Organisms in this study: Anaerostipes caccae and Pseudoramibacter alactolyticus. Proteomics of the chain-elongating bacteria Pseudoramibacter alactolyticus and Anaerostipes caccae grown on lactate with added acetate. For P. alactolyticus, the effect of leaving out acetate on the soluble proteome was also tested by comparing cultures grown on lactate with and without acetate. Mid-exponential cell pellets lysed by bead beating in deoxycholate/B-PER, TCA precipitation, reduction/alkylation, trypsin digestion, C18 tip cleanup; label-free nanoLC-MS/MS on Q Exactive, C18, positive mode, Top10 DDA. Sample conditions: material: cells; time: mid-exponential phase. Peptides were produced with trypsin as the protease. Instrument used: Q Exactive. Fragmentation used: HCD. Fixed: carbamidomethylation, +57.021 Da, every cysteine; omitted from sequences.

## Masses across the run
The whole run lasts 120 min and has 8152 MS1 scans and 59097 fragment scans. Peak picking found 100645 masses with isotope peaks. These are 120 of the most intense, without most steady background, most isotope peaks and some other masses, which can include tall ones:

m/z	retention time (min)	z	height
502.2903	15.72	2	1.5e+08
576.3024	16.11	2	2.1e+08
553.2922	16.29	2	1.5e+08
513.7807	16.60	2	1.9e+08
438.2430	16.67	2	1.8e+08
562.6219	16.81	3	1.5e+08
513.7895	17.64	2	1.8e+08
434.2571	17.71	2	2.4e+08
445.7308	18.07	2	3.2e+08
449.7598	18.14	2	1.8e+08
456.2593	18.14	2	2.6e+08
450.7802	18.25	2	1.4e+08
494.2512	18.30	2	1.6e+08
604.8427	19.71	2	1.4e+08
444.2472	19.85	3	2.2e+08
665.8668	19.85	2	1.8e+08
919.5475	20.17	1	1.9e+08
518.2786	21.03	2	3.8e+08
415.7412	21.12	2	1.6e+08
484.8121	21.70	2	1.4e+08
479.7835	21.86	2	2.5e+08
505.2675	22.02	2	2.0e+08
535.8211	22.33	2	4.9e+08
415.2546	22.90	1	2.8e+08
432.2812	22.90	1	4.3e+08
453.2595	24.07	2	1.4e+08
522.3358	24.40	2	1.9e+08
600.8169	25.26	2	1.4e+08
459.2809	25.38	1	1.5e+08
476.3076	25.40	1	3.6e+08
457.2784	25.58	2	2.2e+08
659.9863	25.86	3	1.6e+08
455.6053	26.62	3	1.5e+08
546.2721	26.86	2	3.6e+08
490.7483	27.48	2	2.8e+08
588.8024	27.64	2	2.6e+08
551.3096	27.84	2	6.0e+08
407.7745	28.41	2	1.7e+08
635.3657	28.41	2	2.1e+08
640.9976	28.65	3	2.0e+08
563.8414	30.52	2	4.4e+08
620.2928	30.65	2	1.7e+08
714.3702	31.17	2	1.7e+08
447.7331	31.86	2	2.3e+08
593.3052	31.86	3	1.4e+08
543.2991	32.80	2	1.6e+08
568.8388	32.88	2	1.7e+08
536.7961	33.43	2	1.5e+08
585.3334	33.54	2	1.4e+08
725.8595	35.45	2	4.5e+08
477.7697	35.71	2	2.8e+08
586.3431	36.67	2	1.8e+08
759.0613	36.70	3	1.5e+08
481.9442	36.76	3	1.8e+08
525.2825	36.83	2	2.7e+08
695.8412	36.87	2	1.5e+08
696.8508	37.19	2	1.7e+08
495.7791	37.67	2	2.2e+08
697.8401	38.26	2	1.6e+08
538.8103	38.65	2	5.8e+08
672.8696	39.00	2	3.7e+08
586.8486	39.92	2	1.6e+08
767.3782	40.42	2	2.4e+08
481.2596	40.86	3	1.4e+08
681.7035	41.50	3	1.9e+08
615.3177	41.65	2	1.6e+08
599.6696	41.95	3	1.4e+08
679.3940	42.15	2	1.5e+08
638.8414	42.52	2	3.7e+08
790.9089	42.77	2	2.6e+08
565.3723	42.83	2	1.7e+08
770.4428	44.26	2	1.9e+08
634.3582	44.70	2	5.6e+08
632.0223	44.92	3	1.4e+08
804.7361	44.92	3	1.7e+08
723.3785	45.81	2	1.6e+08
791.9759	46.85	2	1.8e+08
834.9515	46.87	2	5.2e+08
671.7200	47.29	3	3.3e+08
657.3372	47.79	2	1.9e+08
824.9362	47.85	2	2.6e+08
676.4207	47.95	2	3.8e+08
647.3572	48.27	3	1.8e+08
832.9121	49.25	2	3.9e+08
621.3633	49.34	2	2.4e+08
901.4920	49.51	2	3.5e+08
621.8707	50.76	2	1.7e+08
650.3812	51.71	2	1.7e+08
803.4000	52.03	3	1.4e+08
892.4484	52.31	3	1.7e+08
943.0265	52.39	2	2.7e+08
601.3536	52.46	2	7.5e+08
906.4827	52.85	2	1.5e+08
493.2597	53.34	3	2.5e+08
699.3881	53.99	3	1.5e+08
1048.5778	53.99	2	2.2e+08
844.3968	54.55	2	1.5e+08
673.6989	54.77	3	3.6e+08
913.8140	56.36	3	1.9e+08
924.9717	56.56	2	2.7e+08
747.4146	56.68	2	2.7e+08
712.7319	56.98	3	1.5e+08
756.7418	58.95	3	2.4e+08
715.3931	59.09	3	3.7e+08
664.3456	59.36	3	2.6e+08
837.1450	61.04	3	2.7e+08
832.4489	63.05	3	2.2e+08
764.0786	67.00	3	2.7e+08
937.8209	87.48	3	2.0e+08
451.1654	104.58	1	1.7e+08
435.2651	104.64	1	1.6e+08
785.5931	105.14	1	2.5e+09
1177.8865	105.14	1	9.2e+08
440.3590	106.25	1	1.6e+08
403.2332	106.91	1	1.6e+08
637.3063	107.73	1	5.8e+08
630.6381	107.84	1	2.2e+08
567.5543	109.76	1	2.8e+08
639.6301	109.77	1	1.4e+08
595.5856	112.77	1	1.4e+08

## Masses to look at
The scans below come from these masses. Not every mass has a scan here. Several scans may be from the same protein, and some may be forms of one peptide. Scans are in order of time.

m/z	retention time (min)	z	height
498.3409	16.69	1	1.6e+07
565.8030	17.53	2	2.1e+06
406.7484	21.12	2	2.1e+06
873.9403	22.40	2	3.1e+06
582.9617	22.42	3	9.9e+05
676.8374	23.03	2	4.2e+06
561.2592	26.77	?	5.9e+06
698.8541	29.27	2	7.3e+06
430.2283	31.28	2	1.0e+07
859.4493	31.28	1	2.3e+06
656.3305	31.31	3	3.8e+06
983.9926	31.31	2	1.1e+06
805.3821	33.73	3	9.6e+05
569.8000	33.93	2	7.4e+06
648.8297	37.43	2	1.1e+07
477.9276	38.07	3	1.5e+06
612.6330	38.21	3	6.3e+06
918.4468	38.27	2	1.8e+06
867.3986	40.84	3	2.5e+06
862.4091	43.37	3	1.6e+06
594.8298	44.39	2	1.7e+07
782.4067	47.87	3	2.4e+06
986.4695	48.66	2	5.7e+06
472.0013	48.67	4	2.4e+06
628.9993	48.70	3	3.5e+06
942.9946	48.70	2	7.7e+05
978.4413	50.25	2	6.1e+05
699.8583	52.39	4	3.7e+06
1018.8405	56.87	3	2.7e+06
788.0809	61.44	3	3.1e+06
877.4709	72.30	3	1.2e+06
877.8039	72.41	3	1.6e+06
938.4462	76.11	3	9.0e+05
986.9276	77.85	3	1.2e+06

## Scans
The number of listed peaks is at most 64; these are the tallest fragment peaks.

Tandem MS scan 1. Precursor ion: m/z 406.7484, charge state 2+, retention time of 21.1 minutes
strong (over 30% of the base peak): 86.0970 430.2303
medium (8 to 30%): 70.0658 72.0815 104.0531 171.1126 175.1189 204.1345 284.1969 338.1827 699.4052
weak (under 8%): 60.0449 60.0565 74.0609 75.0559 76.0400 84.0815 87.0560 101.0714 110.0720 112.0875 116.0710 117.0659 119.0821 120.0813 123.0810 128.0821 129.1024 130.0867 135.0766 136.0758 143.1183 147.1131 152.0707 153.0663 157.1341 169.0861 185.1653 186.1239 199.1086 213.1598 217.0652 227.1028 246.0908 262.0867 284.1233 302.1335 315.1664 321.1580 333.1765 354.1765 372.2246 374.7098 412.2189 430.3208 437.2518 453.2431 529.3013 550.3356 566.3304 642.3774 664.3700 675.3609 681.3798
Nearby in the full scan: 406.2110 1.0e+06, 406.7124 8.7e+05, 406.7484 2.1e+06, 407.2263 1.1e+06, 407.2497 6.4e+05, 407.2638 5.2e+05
Peptide: LGLVPEGK
Est. probability: 99%
Peaks accounted for:
m/z 147.1131: y1
m/z 204.1345: y2
m/z 333.1765: y3
m/z 430.2303: y4
m/z 529.3013: y5
m/z 642.3774: y6
m/z 699.4052: y7
m/z 171.1126: b2
m/z 284.1969: b3
m/z 129.1024: y1-H2O
m/z 130.0867: y1-NH3
m/z 186.1239: y2-H2O
m/z 315.1664: y3-H2O
m/z 412.2189: y4-H2O
m/z 143.1183: a2
m/z 185.1653: internal-LV-CO
m/z 199.1086: internal-PE-CO
m/z 213.1598: internal-LV
m/z 227.1028: internal-PE
m/z 284.1233: internal-PEG
m/z 70.0658: immonium P
m/z 72.0815: immonium V
m/z 84.0815: immonium K-NH3
m/z 86.0970: immonium L/I

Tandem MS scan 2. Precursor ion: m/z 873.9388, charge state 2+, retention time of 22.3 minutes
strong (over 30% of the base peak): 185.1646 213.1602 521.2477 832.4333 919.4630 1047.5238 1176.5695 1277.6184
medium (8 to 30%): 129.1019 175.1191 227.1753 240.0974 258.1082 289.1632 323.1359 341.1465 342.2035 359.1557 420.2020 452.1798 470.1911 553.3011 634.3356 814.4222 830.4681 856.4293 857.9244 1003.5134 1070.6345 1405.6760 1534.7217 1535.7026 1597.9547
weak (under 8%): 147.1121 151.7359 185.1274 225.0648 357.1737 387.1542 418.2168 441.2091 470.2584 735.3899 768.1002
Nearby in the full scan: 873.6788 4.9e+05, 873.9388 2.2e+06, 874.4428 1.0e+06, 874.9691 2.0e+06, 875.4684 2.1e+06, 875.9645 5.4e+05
Peptide: IVEQTEQSPTLTMNR
Est. probability: 99%
Peaks accounted for:
m/z 175.1191: y1
m/z 289.1632: y2
m/z 420.2020: y3
m/z 521.2477: y4
m/z 634.3356: y5
m/z 735.3899: y6
m/z 832.4333: y7
m/z 919.4630: y8
m/z 1047.5238: y9
m/z 1176.5695: y10
m/z 1277.6184: y11
m/z 1405.6760: y12
m/z 1534.7217: y13
m/z 213.1602: b2
m/z 342.2035: b3
m/z 470.2584: b4
m/z 814.4222: y7-H2O
m/z 553.3011: b5-H2O
m/z 185.1646: a2
m/z 240.0974: internal-EQ-H2O
m/z 258.1082: internal-EQ
m/z 341.1465: internal-EQT-H2O
m/z 359.1557: internal-EQT

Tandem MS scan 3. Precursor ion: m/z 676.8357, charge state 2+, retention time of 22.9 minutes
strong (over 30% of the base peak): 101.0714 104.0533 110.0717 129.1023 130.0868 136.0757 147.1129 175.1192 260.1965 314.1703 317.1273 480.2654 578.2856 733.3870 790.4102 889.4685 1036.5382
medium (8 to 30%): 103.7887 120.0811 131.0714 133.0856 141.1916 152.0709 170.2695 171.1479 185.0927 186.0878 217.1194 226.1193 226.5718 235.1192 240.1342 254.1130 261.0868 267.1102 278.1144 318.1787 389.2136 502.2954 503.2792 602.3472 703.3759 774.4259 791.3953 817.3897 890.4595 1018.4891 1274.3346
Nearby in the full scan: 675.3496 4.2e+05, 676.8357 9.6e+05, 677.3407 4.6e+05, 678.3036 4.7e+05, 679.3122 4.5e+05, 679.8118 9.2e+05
Peptide: MGQFVSSNIAGNK
Est. probability: 99%
Peaks accounted for:
m/z 147.1129: y1
m/z 318.1787: y3
m/z 389.2136: y4
m/z 502.2954: y5
m/z 703.3759: y7
m/z 790.4102: y8
m/z 889.4685: y9
m/z 1036.5382: y10
m/z 317.1273: b3
m/z 129.1023: y1-H2O
m/z 130.0868: y1-NH3
m/z 101.0714: immonium Q
m/z 104.0533: immonium M
m/z 120.0811: immonium F

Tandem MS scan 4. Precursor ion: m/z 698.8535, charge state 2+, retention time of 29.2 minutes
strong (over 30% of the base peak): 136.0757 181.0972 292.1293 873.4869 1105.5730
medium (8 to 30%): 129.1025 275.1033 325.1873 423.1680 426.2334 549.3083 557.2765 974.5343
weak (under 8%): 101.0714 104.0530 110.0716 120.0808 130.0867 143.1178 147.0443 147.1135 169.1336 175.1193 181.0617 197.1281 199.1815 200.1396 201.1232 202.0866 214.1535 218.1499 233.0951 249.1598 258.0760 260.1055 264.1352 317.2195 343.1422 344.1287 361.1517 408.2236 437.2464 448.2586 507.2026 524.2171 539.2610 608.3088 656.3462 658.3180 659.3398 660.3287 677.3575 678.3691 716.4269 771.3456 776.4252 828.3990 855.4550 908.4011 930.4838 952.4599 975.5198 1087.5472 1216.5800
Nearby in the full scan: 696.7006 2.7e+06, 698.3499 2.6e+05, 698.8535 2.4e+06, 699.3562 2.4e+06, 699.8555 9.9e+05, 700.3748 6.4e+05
Peptide: YQMTPVQTMVAK
Est. probability: 99%
Peaks accounted for:
m/z 147.1135: y1
m/z 218.1499: y2
m/z 317.2195: y3
m/z 448.2586: y4
m/z 549.3083: y5
m/z 873.4869: y8
m/z 437.2464: y8++
m/z 974.5343: y9
m/z 1105.5730: y10
m/z 292.1293: b2
m/z 423.1680: b3
m/z 524.2171: b4
m/z 129.1025: y1-H2O
m/z 130.0867: y1-NH3
m/z 200.1396: y2-H2O
m/z 201.1232: y2-NH3
m/z 608.3088: y11-H2O++
m/z 275.1033: b2-NH3
m/z 264.1352: a2
m/z 169.1336: internal-PV-CO
m/z 197.1281: internal-PV
m/z 233.0951: internal-MT
m/z 260.1055: internal-QM
m/z 325.1873: internal-PVQ
m/z 343.1422: internal-QMT-H2O
m/z 361.1517: internal-QMT
m/z 426.2334: internal-TPVQ
m/z 557.2765: internal-PVQTM
m/z 656.3462: internal-PVQTMV
m/z 101.0714: immonium Q
m/z 104.0530: immonium M
m/z 136.0757: immonium Y

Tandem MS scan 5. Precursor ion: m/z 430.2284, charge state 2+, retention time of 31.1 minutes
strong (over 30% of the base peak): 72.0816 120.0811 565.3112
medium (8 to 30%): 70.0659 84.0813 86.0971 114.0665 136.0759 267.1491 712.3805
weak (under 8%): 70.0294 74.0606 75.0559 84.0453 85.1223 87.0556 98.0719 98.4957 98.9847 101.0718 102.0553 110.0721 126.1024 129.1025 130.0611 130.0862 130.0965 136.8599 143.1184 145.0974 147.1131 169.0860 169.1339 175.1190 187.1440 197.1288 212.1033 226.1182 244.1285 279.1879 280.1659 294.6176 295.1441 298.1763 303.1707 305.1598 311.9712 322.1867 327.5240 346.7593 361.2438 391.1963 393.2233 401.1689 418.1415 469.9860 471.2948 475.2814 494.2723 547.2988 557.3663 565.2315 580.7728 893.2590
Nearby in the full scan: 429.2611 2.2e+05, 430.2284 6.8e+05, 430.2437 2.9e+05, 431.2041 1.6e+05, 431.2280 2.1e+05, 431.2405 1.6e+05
Peptide: FFATAFR
Est. probability: 99%
Peaks accounted for:
m/z 175.1190: y1
m/z 322.1867: y2
m/z 393.2233: y3
m/z 494.2723: y4
m/z 565.3112: y5
m/z 712.3805: y6
m/z 295.1441: b2
m/z 305.1598: y2-NH3
m/z 547.2988: y5-H2O
m/z 267.1491: a2
m/z 226.1182: internal-ATA-H2O
m/z 244.1285: internal-ATA
m/z 391.1963: internal-FATA
m/z 74.0606: immonium T
m/z 120.0811: immonium F

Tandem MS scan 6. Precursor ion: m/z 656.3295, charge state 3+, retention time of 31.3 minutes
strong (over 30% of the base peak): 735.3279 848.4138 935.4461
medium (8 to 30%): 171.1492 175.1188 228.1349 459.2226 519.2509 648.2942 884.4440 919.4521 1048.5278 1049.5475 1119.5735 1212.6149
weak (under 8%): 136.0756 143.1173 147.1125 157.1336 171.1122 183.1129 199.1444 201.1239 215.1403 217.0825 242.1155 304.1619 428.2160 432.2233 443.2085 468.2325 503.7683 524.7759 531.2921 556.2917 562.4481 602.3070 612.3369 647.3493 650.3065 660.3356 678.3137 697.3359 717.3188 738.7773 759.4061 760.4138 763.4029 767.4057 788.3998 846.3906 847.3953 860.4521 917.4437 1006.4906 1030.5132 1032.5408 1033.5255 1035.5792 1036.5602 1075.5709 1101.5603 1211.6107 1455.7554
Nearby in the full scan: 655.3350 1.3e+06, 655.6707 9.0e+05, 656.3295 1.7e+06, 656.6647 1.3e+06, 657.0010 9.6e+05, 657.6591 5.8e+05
Peptide: KYAGLDGTELAISESQER
Est. probability: 99%
Peaks accounted for:
m/z 175.1188: y1
m/z 304.1619: y2
m/z 432.2233: y3
m/z 519.2509: y4
m/z 648.2942: y5
m/z 735.3279: y6
m/z 848.4138: y7
m/z 919.4521: y8
m/z 1032.5408: y9
m/z 935.4461: b9
m/z 468.2325: b9++
m/z 1048.5278: b10
m/z 524.7759: b10++
m/z 1119.5735: b11
m/z 660.3356: b13++
m/z 717.3188: y6-H2O
m/z 788.3998: b8-H2O
m/z 917.4437: b9-H2O
m/z 459.2226: b9-H2O++
m/z 1030.5132: b10-H2O
m/z 1101.5603: b11-H2O
m/z 143.1173: internal-GL-CO
m/z 171.1122: internal-GL
m/z 183.1129: internal-IS-H2O
m/z 201.1239: internal-IS
m/z 217.0825: internal-SE
m/z 136.0756: immonium Y
Probably co-isolated: VVAYAHLHDVTVEGELGR, charge 3, m/z 655.68; its peaks: b2 199.1444, y5 531.2921, y7 759.4061, y8 860.4521, y11 1211.6107

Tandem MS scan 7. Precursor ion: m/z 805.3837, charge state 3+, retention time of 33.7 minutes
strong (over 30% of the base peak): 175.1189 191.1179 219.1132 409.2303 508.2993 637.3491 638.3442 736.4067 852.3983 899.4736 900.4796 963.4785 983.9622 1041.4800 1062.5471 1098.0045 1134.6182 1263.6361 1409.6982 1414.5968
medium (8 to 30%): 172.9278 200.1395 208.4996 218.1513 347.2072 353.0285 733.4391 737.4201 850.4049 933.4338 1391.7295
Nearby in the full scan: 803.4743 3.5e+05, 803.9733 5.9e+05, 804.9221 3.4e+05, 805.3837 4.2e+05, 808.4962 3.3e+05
Peptide: AFLDTN(+0.98)GAHQENDVYVEVPHR selected as M+2
Est. probability: 70%
Other possibilities: AFLDTNGAHQEN(+0.98)DVYVEVPHR selected as M+2 [15%]; AFLDTNGAHQ(+0.98)ENDVYVEVPHR selected as M+2 [5%]
Peaks accounted for, assuming the first:
m/z 175.1189: y1
m/z 409.2303: y3
m/z 508.2993: y4
m/z 736.4067: y6
m/z 899.4736: y7
m/z 219.1132: b2
m/z 1414.5968: b13
m/z 191.1179: a2
m/z 900.4796: y7 M+1

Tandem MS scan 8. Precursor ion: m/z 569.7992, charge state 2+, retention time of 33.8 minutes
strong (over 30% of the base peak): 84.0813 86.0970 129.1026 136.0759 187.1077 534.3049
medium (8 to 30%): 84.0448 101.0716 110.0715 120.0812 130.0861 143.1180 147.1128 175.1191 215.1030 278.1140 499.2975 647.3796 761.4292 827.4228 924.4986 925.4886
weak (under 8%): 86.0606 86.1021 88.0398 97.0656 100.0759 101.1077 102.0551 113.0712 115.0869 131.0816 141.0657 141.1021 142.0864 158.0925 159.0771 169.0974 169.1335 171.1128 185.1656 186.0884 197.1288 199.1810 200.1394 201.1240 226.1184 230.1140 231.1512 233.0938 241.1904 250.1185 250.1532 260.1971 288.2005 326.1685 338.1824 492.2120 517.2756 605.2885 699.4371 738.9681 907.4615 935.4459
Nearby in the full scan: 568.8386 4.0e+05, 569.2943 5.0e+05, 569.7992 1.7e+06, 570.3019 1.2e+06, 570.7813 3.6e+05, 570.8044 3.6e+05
Peptide: DVYNLPVYR
Est. probability: 99%
Peaks accounted for:
m/z 175.1191: y1
m/z 338.1824: y2
m/z 534.3049: y4
m/z 647.3796: y5
m/z 761.4292: y6
m/z 924.4986: y7
m/z 215.1030: b2
m/z 492.2120: b4
m/z 605.2885: b5
m/z 158.0925: y1-NH3
m/z 517.2756: y4-NH3
m/z 907.4615: y7-NH3
m/z 88.0398: a1
m/z 187.1077: a2
m/z 169.1335: internal-PV-CO
m/z 197.1288: internal-PV
m/z 250.1185: internal-YN-CO
m/z 278.1140: internal-YN
m/z 86.0970: immonium L/I
m/z 136.0759: immonium Y

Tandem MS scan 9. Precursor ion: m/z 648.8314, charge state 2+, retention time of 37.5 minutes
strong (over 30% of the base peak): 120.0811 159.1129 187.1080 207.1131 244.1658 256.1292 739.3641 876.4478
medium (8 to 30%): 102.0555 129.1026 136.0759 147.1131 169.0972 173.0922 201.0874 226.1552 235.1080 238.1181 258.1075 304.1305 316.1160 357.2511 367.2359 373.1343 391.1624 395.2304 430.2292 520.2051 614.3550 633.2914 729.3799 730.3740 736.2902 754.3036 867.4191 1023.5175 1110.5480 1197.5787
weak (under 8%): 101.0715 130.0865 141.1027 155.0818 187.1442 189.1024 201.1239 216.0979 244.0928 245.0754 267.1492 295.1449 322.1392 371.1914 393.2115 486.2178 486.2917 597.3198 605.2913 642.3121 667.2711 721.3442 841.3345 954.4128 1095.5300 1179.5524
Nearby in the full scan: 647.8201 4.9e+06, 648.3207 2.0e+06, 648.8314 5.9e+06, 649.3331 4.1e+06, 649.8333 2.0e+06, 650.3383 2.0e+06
Peptide: VSSFFDQEIPK
Est. probability: 99%
Peaks accounted for:
m/z 147.1131: y1
m/z 244.1658: y2
m/z 357.2511: y3
m/z 486.2917: y4
m/z 614.3550: y5
m/z 729.3799: y6
m/z 876.4478: y7
m/z 1023.5175: y8
m/z 1110.5480: y9
m/z 1197.5787: y10
m/z 187.1080: b2
m/z 129.1026: y1-H2O
m/z 130.0865: y1-NH3
m/z 226.1552: y2-H2O
m/z 597.3198: y5-NH3
m/z 169.0972: b2-H2O
m/z 256.1292: b3-H2O
m/z 159.1129: a2
m/z 207.1131: internal-SF-CO
m/z 216.0979: internal-DQ-CO
m/z 235.1080: internal-SF
m/z 244.0928: internal-DQ
m/z 258.1075: internal-QE
m/z 267.1492: internal-FF-CO
m/z 295.1449: internal-FF
m/z 304.1305: internal-SSF-H2O
m/z 322.1392: internal-SSF
m/z 371.1914: internal-QEI
m/z 373.1343: internal-DQE
m/z 391.1624: internal-FDQ
m/z 486.2178: internal-DQEI
m/z 520.2051: internal-FDQE
m/z 101.0715: immonium Q
m/z 102.0555: immonium E
m/z 120.0811: immonium F

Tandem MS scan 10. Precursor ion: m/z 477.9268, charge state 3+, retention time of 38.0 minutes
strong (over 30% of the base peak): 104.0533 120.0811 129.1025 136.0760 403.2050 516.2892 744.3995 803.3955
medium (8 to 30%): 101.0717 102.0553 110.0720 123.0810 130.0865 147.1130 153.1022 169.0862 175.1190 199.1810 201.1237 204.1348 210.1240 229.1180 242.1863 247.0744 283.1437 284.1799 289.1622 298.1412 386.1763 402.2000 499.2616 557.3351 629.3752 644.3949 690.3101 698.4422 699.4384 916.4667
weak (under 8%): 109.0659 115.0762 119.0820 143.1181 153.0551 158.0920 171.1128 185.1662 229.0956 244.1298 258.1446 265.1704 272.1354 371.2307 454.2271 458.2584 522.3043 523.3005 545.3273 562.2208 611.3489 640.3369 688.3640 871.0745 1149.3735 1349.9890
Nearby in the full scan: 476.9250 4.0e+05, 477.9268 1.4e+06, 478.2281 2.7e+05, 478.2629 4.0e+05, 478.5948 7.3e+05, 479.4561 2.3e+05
Peptide: LKESVMDLLNNR
Est. probability: 98%
Peaks accounted for:
m/z 175.1190: y1
m/z 289.1622: y2
m/z 403.2050: y3
m/z 516.2892: y4
m/z 629.3752: y5
m/z 744.3995: y6
m/z 242.1863: b2
m/z 371.2307: b3
m/z 458.2584: b4
m/z 557.3351: b5
m/z 688.3640: b6
m/z 803.3955: b7
m/z 402.2000: b7++
m/z 916.4667: b8
m/z 158.0920: y1-NH3
m/z 272.1354: y2-NH3
m/z 386.1763: y3-NH3
m/z 499.2616: y4-NH3
m/z 201.1237: internal-DL-CO
m/z 229.1180: internal-DL
m/z 247.0744: internal-MD
m/z 258.1446: internal-KE
m/z 102.0553: immonium E
m/z 104.0533: immonium M

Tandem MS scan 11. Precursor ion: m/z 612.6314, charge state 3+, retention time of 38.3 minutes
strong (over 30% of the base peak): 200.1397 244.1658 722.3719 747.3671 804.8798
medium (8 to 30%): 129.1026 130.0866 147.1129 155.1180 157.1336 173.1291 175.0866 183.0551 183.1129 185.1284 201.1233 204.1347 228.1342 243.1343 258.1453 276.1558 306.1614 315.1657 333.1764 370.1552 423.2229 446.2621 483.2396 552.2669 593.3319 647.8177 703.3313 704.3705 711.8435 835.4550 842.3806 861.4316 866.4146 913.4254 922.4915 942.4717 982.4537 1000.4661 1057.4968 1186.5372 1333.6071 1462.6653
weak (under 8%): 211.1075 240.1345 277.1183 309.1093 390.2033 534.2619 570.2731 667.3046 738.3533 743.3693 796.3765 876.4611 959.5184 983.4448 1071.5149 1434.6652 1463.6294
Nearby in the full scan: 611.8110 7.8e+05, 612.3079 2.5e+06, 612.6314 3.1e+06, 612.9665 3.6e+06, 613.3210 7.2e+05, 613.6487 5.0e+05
Peptide: NLDAQGIRDSVDEFEK
Est. probability: 99%
Peaks accounted for:
m/z 147.1129: y1
m/z 276.1558: y2
m/z 423.2229: y3
m/z 552.2669: y4
m/z 647.8177: y11++
m/z 711.8435: y12++
m/z 747.3671: y13++
m/z 804.8798: y14++
m/z 228.1342: b2
m/z 129.1026: y1-H2O
m/z 130.0866: y1-NH3
m/z 258.1453: y2-H2O
m/z 534.2619: y4-H2O
m/z 703.3313: y12-NH3++
m/z 738.3533: y13-H2O++
m/z 211.1075: b2-NH3
m/z 483.2396: b9-H2O++
m/z 200.1397: a2
m/z 315.1657: a3
m/z 277.1183: internal-EF
Probably co-isolated: MTHISTGGGASLEFLEGK, charge 3, m/z 612.31; its peaks: y2 204.1347, y3 333.1764, b3 370.1552, y4 446.2621, b5 570.2731, y5 593.3319, y6 722.3719, y7 835.4550, b9 842.3806, b10 913.4254, y8 922.4915

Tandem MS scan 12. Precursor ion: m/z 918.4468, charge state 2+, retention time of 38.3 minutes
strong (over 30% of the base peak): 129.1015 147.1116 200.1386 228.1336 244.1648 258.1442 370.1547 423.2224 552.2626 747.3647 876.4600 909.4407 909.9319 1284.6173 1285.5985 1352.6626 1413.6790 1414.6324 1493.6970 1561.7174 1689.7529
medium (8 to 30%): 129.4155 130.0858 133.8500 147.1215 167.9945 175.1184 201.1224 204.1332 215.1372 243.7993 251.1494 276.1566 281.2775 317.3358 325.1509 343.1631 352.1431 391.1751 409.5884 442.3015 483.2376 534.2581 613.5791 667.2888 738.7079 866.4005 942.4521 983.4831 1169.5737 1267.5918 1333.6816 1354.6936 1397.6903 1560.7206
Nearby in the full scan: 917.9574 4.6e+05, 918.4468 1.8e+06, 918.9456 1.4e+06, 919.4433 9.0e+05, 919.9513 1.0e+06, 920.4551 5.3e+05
Same neutral mass as scan 11, in a different charge state and at about the same time. The peaks in common include scan 11's b2, y1, y2, y3, y4 and y13++.
Peptide: NLDAQGIRDSVDEFEK
Est. probability: 99%
Peaks accounted for:
m/z 147.1116: y1
m/z 276.1566: y2
m/z 423.2224: y3
m/z 552.2626: y4
m/z 667.2888: y5
m/z 1493.6970: y13
m/z 747.3647: y13++
m/z 228.1336: b2
m/z 343.1631: b3
m/z 983.4831: b9
m/z 1169.5737: b11
m/z 1284.6173: b12
m/z 1413.6790: b13
m/z 1560.7206: b14
m/z 1689.7529: b15
m/z 129.1015: y1-H2O
m/z 130.0858: y1-NH3
m/z 258.1442: y2-H2O
m/z 534.2581: y4-H2O
m/z 325.1509: b3-H2O
m/z 483.2376: b9-H2O++
m/z 1267.5918: b12-NH3
m/z 200.1386: a2
m/z 909.4407: precursor-H2O++
m/z 909.9319: precursor-NH3++
m/z 1561.7174: b14 M+1

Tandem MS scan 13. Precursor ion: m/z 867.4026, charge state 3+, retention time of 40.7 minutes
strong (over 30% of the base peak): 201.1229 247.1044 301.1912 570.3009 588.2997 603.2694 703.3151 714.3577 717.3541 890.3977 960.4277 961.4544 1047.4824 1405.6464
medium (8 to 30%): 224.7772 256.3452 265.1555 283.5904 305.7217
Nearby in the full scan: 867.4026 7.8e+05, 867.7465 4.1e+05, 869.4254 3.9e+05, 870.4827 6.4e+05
Peptide: AIKESQM(+15.99)IMFPGGFSAGDEPEGSAK
Est. probability: 30%
Other possibilities: AIKESQMIM(+15.99)FPGGFSAGDEPEGSAK [30%]; something unlisted [40%]
The peaks do not settle the modification site.
Peaks accounted for, assuming the first:
m/z 588.2997: y6
m/z 717.3541: y7
m/z 960.4277: y10
m/z 1047.4824: y11
m/z 1405.6464: y15
m/z 703.3151: y15++
m/z 265.1555: b5++
m/z 201.1229: y2-NH3
m/z 570.3009: y6-H2O
m/z 890.3977: y18-NH3++

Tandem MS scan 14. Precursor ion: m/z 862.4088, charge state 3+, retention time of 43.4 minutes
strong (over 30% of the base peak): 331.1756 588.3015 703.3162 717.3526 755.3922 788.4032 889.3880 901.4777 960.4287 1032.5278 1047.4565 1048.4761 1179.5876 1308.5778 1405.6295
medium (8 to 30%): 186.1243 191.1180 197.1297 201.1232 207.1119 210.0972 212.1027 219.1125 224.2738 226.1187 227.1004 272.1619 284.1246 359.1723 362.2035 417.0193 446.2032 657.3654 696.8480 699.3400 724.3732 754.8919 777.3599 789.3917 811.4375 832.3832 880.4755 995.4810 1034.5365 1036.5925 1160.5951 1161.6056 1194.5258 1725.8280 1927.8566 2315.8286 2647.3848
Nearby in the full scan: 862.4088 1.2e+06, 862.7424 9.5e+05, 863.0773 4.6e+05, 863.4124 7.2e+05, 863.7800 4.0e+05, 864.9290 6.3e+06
Peptide: AIKESQMIMFPGGFSAGDEPEGSAK selected as M+1
Est. probability: 99%
Peaks accounted for:
m/z 362.2035: y4
m/z 588.3015: y6
m/z 717.3526: y7
m/z 359.1723: y7++
m/z 832.3832: y8
m/z 889.3880: y9
m/z 960.4287: y10
m/z 1047.4565: y11
m/z 1194.5258: y12
m/z 1308.5778: y14
m/z 1405.6295: y15
m/z 703.3162: y15++
m/z 1927.8566: y19
m/z 657.3654: b6
m/z 788.4032: b7
m/z 901.4777: b8
m/z 1032.5278: b9
m/z 1179.5876: b10
m/z 201.1232: y2-NH3
m/z 699.3400: y7-H2O
m/z 212.1027: internal-PGG
m/z 284.1246: internal-PEG
m/z 446.2032: internal-PGGFS

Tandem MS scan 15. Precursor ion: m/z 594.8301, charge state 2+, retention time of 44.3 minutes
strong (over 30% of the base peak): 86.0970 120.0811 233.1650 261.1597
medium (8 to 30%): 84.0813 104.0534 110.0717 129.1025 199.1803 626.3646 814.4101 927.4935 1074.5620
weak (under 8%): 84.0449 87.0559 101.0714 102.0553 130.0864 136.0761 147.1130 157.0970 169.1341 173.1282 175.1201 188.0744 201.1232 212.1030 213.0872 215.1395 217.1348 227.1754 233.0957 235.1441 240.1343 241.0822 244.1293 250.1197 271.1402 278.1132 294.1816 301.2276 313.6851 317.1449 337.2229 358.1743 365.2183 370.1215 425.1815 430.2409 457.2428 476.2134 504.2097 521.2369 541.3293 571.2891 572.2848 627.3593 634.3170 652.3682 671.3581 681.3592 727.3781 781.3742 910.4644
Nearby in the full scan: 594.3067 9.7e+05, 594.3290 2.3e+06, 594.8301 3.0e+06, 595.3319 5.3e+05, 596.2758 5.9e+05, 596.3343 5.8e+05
Peptide: IFLSGVNYFK selected as M+1
Est. probability: 99%
Peaks accounted for:
m/z 147.1130: y1
m/z 294.1816: y2
m/z 457.2428: y3
m/z 571.2891: y4
m/z 727.3781: y6
m/z 814.4101: y7
m/z 927.4935: y8
m/z 1074.5620: y9
m/z 261.1597: b2
m/z 129.1025: y1-H2O
m/z 130.0864: y1-NH3
m/z 910.4644: y8-NH3
m/z 233.1650: a2
m/z 157.0970: internal-GV
m/z 173.1282: internal-LS-CO
m/z 201.1232: internal-LS
m/z 244.1293: internal-SGV
m/z 250.1197: internal-NY-CO
m/z 271.1402: internal-GVN
m/z 278.1132: internal-NY
m/z 358.1743: internal-SGVN
m/z 425.1815: internal-NYF
m/z 84.0813: immonium K-NH3
m/z 86.0970: immonium L/I
m/z 87.0559: immonium N
m/z 120.0811: immonium F
m/z 136.0761: immonium Y

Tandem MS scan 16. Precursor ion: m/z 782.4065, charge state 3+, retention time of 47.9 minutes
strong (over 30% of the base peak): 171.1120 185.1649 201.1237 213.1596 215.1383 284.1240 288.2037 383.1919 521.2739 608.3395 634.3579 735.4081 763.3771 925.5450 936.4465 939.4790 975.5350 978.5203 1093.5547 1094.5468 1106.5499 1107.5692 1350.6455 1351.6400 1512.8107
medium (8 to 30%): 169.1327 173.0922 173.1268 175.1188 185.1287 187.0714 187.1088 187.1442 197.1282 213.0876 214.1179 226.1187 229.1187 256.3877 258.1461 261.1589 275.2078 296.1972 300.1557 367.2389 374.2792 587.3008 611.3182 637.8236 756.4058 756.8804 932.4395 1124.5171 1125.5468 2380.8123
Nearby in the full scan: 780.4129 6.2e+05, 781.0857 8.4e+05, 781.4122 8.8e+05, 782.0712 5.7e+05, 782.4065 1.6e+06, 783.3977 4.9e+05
Peptide: KGLVEM(+15.99)FDSTIGAGSVTLPYGGK selected as M+2
Est. probability: 90%
Peaks accounted for:
m/z 261.1589: y3
m/z 521.2739: y5
m/z 634.3579: y6
m/z 735.4081: y7
m/z 978.5203: y10
m/z 936.4465: b8
m/z 1124.5171: b10
m/z 187.1088: y2-NH3

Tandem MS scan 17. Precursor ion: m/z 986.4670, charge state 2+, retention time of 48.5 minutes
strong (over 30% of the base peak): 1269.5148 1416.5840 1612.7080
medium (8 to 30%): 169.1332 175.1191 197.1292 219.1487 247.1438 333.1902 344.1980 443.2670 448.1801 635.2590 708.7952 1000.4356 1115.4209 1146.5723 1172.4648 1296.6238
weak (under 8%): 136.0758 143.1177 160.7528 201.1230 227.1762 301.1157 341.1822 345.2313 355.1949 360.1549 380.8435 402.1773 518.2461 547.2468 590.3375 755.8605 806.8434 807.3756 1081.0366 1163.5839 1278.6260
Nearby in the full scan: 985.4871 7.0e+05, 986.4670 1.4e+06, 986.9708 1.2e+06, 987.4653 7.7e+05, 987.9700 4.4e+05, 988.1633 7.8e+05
Peptide: VFIPVFPGTNCEYDSAR
Est. probability: 99%
Peaks accounted for:
m/z 175.1191: y1
m/z 333.1902: y3
m/z 1172.4648: y10
m/z 1269.5148: y11
m/z 635.2590: y11++
m/z 1416.5840: y12
m/z 708.7952: y12++
m/z 1612.7080: y14
m/z 806.8434: y14++
m/z 247.1438: b2
m/z 219.1487: a2
m/z 169.1332: internal-PV-CO
m/z 197.1292: internal-PV
m/z 344.1980: internal-PVF
m/z 136.0758: immonium Y

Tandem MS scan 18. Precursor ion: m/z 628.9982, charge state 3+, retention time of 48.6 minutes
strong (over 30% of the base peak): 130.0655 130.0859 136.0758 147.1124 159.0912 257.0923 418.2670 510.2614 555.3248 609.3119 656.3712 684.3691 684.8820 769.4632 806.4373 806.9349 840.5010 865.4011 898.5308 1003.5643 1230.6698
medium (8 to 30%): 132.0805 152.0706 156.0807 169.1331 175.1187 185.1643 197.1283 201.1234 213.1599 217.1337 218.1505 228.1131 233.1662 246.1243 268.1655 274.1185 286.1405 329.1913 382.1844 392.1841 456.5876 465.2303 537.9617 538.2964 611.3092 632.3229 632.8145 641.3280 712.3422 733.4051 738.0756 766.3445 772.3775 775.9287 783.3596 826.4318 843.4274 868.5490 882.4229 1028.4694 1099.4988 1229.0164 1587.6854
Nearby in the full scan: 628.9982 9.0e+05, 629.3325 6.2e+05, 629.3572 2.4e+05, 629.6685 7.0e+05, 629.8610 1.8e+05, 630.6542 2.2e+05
Peptide: WSPFHGAVYAITHSIAK
Est. probability: 99%
Peaks accounted for:
m/z 147.1124: y1
m/z 218.1505: y2
m/z 418.2670: y4
m/z 555.3248: y5
m/z 656.3712: y6
m/z 769.4632: y7
m/z 840.5010: y8
m/z 1003.5643: y9
m/z 1230.6698: y12
m/z 684.3691: y13++
m/z 806.4373: y15++
m/z 537.9617: y15+++
m/z 274.1185: b2
m/z 783.3596: b7
m/z 392.1841: b7++
m/z 882.4229: b8
m/z 130.0859: y1-NH3
m/z 201.1234: y2-NH3
m/z 538.2964: y5-NH3
m/z 246.1243: a2
m/z 609.3119: internal-PFHGAV
m/z 136.0758: immonium Y
m/z 159.0912: immonium W
m/z 806.9349: y15++ M+1

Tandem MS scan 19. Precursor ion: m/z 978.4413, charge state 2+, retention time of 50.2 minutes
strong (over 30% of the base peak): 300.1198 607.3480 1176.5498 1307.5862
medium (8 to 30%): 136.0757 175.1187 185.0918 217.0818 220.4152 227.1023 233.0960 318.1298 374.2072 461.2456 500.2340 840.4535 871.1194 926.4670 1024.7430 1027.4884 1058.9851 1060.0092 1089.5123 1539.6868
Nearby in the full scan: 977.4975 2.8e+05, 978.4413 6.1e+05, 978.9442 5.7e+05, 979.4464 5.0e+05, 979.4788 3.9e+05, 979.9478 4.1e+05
Peptide: TDTVTMMSYGFDPYLSK
Est. probability: 99%
Peaks accounted for:
m/z 607.3480: y5
m/z 926.4670: y8
m/z 1089.5123: y9
m/z 1176.5498: y10
m/z 1307.5862: y11
m/z 1539.6868: y13
m/z 217.0818: b2
m/z 318.1298: b3
m/z 300.1198: b3-H2O
m/z 500.2340: b5-H2O
m/z 233.0960: internal-TM
m/z 374.2072: internal-PYL
m/z 136.0757: immonium Y

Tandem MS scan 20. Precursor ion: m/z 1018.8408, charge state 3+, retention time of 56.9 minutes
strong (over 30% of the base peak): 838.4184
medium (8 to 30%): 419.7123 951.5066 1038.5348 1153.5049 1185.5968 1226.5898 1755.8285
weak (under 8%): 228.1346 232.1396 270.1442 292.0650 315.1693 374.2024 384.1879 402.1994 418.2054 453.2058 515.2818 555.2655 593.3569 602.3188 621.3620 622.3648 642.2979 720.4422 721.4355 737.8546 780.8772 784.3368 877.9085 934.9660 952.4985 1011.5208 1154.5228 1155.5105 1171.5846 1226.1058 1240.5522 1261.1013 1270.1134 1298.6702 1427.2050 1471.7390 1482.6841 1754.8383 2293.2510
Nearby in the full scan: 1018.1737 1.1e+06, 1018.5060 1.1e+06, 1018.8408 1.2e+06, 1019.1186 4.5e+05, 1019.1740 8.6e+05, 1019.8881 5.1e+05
Peptide: VTSNLSPWFHEVNAGDIFSIPVSHGEGR selected as M+2
Est. probability: 75%
Other possibilities: VTSNLSPWFHEVN(+0.98)AGDIFSIPVSHGEGR selected as M+1 [15%]
The 1 Da shift has two readings: isotope or deamidation.
Peaks accounted for, assuming the first:
m/z 232.1396: y2
m/z 418.2054: y4
m/z 555.2655: y5
m/z 642.2979: y6
m/z 838.4184: y8
m/z 419.7123: y8++
m/z 951.5066: y9
m/z 1038.5348: y10
m/z 1185.5968: y11
m/z 1298.6702: y12
m/z 1226.1058: y22++
m/z 402.1994: b4
m/z 515.2818: b5
m/z 602.3188: b6
m/z 1754.8383: b16
m/z 877.9085: b16++
m/z 1261.1013: y23-NH3++
m/z 270.1442: b3-H2O
m/z 384.1879: b4-H2O
m/z 374.2024: a4
m/z 228.1346: internal-NL
m/z 315.1693: internal-SNL
m/z 1755.8285: b16 M+1

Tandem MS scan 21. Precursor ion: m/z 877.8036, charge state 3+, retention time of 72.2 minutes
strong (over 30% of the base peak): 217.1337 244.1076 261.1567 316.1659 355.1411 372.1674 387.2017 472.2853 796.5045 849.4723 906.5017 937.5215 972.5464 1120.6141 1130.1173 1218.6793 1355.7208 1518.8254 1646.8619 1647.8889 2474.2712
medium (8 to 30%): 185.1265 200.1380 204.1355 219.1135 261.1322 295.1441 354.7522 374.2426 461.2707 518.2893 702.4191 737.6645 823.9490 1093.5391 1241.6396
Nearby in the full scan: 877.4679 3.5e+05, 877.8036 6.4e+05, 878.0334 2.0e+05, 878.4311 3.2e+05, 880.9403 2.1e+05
Peptide: WGQPFAALLGAYHAQIGFGLASIGGK selected as M+1
Est. probability: 99%
Peaks accounted for:
m/z 204.1355: y2
m/z 261.1567: y3
m/z 374.2426: y4
m/z 461.2707: y5
m/z 702.4191: y8
m/z 849.4723: y9
m/z 906.5017: y10
m/z 1218.6793: y13
m/z 1355.7208: y14
m/z 1518.8254: y15
m/z 1646.8619: y17
m/z 823.9490: y17++
m/z 972.5464: y20++
m/z 1130.1173: y23++
m/z 244.1076: b2
m/z 372.1674: b3
m/z 355.1411: b3-NH3
m/z 185.1265: internal-AL
m/z 219.1135: internal-FA
m/z 316.1659: internal-PFA
m/z 387.2017: internal-PFAA

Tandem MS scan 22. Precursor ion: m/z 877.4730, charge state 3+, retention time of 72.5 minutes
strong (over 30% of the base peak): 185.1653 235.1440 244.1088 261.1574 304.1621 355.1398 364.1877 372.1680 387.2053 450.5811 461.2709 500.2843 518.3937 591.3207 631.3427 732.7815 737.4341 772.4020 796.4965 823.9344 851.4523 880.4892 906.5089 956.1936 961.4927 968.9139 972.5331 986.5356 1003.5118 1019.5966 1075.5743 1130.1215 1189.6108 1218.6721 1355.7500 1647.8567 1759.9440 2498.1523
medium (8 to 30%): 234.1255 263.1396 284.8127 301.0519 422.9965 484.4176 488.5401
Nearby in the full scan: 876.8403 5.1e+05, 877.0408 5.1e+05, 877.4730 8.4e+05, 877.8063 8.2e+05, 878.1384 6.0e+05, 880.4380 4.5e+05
Peptide: WGQPFAALLGAYHAQIGFGLASIGGK
Est. probability: 90%
Peaks accounted for:
m/z 261.1574: y3
m/z 461.2709: y5
m/z 906.5089: y10
m/z 1019.5966: y11
m/z 1218.6721: y13
m/z 1355.7500: y14
m/z 823.9344: y17++
m/z 1759.9440: y18
m/z 880.4892: y18++
m/z 972.5331: y20++
m/z 1130.1215: y23++
m/z 244.1088: b2
m/z 372.1680: b3
m/z 355.1398: b3-NH3
m/z 387.2053: internal-PFAA

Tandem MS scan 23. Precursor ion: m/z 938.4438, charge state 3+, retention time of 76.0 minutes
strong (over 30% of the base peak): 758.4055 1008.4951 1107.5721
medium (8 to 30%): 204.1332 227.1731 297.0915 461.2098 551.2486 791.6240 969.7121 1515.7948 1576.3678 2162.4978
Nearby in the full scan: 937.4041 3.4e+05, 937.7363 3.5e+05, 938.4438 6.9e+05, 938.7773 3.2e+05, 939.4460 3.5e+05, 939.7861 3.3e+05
Peptide: DSM(+15.99)SGTFNDIDVPPTLVSFAVDVADGK
Est. probability: 60%
Other possibilities: something unlisted [40%]
Peaks accounted for:
m/z 204.1332: y2
m/z 1008.4951: y10
m/z 1107.5721: y11
m/z 1515.7948: y15
m/z 758.4055: y15++

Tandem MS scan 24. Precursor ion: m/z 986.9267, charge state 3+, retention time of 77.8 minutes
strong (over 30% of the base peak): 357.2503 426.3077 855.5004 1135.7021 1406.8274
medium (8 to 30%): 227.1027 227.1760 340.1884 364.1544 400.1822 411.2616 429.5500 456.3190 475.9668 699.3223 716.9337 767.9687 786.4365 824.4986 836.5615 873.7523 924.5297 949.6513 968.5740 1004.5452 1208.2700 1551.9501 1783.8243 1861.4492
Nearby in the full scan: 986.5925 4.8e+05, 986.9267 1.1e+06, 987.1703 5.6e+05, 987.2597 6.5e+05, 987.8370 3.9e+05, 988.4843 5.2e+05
Peptide: KLAIPSLLLGEITTTPELVLGNEVVPLK selected as M+1
Est. probability: 90%
Peaks accounted for:
m/z 357.2503: y3
m/z 456.3190: y4
m/z 855.5004: y8
m/z 968.5740: y9
m/z 1406.8274: y13
m/z 426.3077: b4
m/z 836.5615: b8
m/z 949.6513: b9
m/z 1135.7021: b11
m/z 1551.9501: b15
m/z 716.9337: b14-H2O++
m/z 767.9687: b15-NH3++
m/z 227.1027: internal-PE
m/z 227.1760: internal-LL
m/z 340.1884: internal-PEL
m/z 400.1822: internal-GNEV
m/z 411.2616: internal-IPSL

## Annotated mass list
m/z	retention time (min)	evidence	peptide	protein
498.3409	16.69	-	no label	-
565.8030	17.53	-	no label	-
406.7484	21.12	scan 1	LGLVPEGK	Phosphoribosylformylglycinamidine synthase (B0MA60)
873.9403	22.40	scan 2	IVEQTEQSPTLTMNR	Phosphoribosylformylglycinamidine synthase (B0MA60)
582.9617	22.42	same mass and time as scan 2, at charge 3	IVEQTEQSPTLTMNR	Phosphoribosylformylglycinamidine synthase (B0MA60)
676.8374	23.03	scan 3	MGQFVSSNIAGNK	Phosphoribosylformylglycinamidine synthase (B0MA60)
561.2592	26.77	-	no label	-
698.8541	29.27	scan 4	YQMTPVQTMVAK	Phosphoribosylformylglycinamidine synthase (B0MA60)
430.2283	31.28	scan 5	FFATAFR	Phosphoribosylformylglycinamidine synthase (B0MA60)
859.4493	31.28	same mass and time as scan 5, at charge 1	FFATAFR	Phosphoribosylformylglycinamidine synthase (B0MA60)
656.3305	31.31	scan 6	KYAGLDGTELAISESQER	Phosphoribosylformylglycinamidine synthase (B0MA60)
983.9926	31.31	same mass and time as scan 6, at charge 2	KYAGLDGTELAISESQER	Phosphoribosylformylglycinamidine synthase (B0MA60)
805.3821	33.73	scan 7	AFLDTN(+0.98)GAHQENDVYVEVPHR selected as M+2 (uncertain)	Phosphoribosylformylglycinamidine synthase (B0MA60)
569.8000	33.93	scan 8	DVYNLPVYR	Phosphoribosylformylglycinamidine synthase (B0MA60)
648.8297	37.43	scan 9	VSSFFDQEIPK	Phosphoribosylformylglycinamidine synthase (B0MA60)
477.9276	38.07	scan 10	LKESVMDLLNNR	Phosphoribosylformylglycinamidine synthase (B0MA60)
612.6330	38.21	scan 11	NLDAQGIRDSVDEFEK	Phosphoribosylformylglycinamidine synthase (B0MA60)
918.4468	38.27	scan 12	NLDAQGIRDSVDEFEK	Phosphoribosylformylglycinamidine synthase (B0MA60)
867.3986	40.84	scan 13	AIKESQM(+15.99)IMFPGGFSAGDEPEGSAK (only a guess)	Phosphoribosylformylglycinamidine synthase (B0MA60), if the peptide is right
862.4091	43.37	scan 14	AIKESQMIMFPGGFSAGDEPEGSAK selected as M+1	Phosphoribosylformylglycinamidine synthase (B0MA60)
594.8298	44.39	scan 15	IFLSGVNYFK selected as M+1	Phosphoribosylformylglycinamidine synthase (B0MA60)
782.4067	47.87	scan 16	KGLVEM(+15.99)FDSTIGAGSVTLPYGGK selected as M+2	Phosphoribosylformylglycinamidine synthase (B0MA60)
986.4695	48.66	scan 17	VFIPVFPGTNCEYDSAR	Phosphoribosylformylglycinamidine synthase (B0MA60)
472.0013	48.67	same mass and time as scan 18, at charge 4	WSPFHGAVYAITHSIAK	Phosphoribosylformylglycinamidine synthase (B0MA60)
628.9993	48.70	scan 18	WSPFHGAVYAITHSIAK	Phosphoribosylformylglycinamidine synthase (B0MA60)
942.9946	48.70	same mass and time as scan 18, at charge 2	WSPFHGAVYAITHSIAK	Phosphoribosylformylglycinamidine synthase (B0MA60)
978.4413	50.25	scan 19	TDTVTMMSYGFDPYLSK	Phosphoribosylformylglycinamidine synthase (B0MA60)
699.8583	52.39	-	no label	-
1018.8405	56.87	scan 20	VTSNLSPWFHEVNAGDIFSIPVSHGEGR selected as M+2 (uncertain)	Phosphoribosylformylglycinamidine synthase (B0MA60)
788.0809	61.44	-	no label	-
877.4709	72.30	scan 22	WGQPFAALLGAYHAQIGFGLASIGGK	Phosphoribosylformylglycinamidine synthase (B0MA60)
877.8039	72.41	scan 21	WGQPFAALLGAYHAQIGFGLASIGGK selected as M+1	Phosphoribosylformylglycinamidine synthase (B0MA60)
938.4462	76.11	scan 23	DSM(+15.99)SGTFNDIDVPPTLVSFAVDVADGK (uncertain)	Phosphoribosylformylglycinamidine synthase (B0MA60), if the peptide is right
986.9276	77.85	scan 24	KLAIPSLLLGEITTTPELVLGNEVVPLK selected as M+1	Phosphoribosylformylglycinamidine synthase (B0MA60)

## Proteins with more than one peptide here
- Scans 1, 2, 3, 4, 5, 6, 7, 8, 9, 10, 11, 12, 14, 15, 16, 17, 18, 19, 20, 21, 22 and 24: 20 peptides of Phosphoribosylformylglycinamidine synthase (ANACAC_00434, B0MA60, Anaerostipes caccae). These scans cover residues 536-553, 604-635, 654-688, 696-729, 758-783, 832-840, 914-941, 988-1004, 1020-1067, 1071-1082, 1099-1121, 1134-1161, 1224-1236 and 1240-1249 of its 1249 residues. Scans 13 and 23 may belong here too.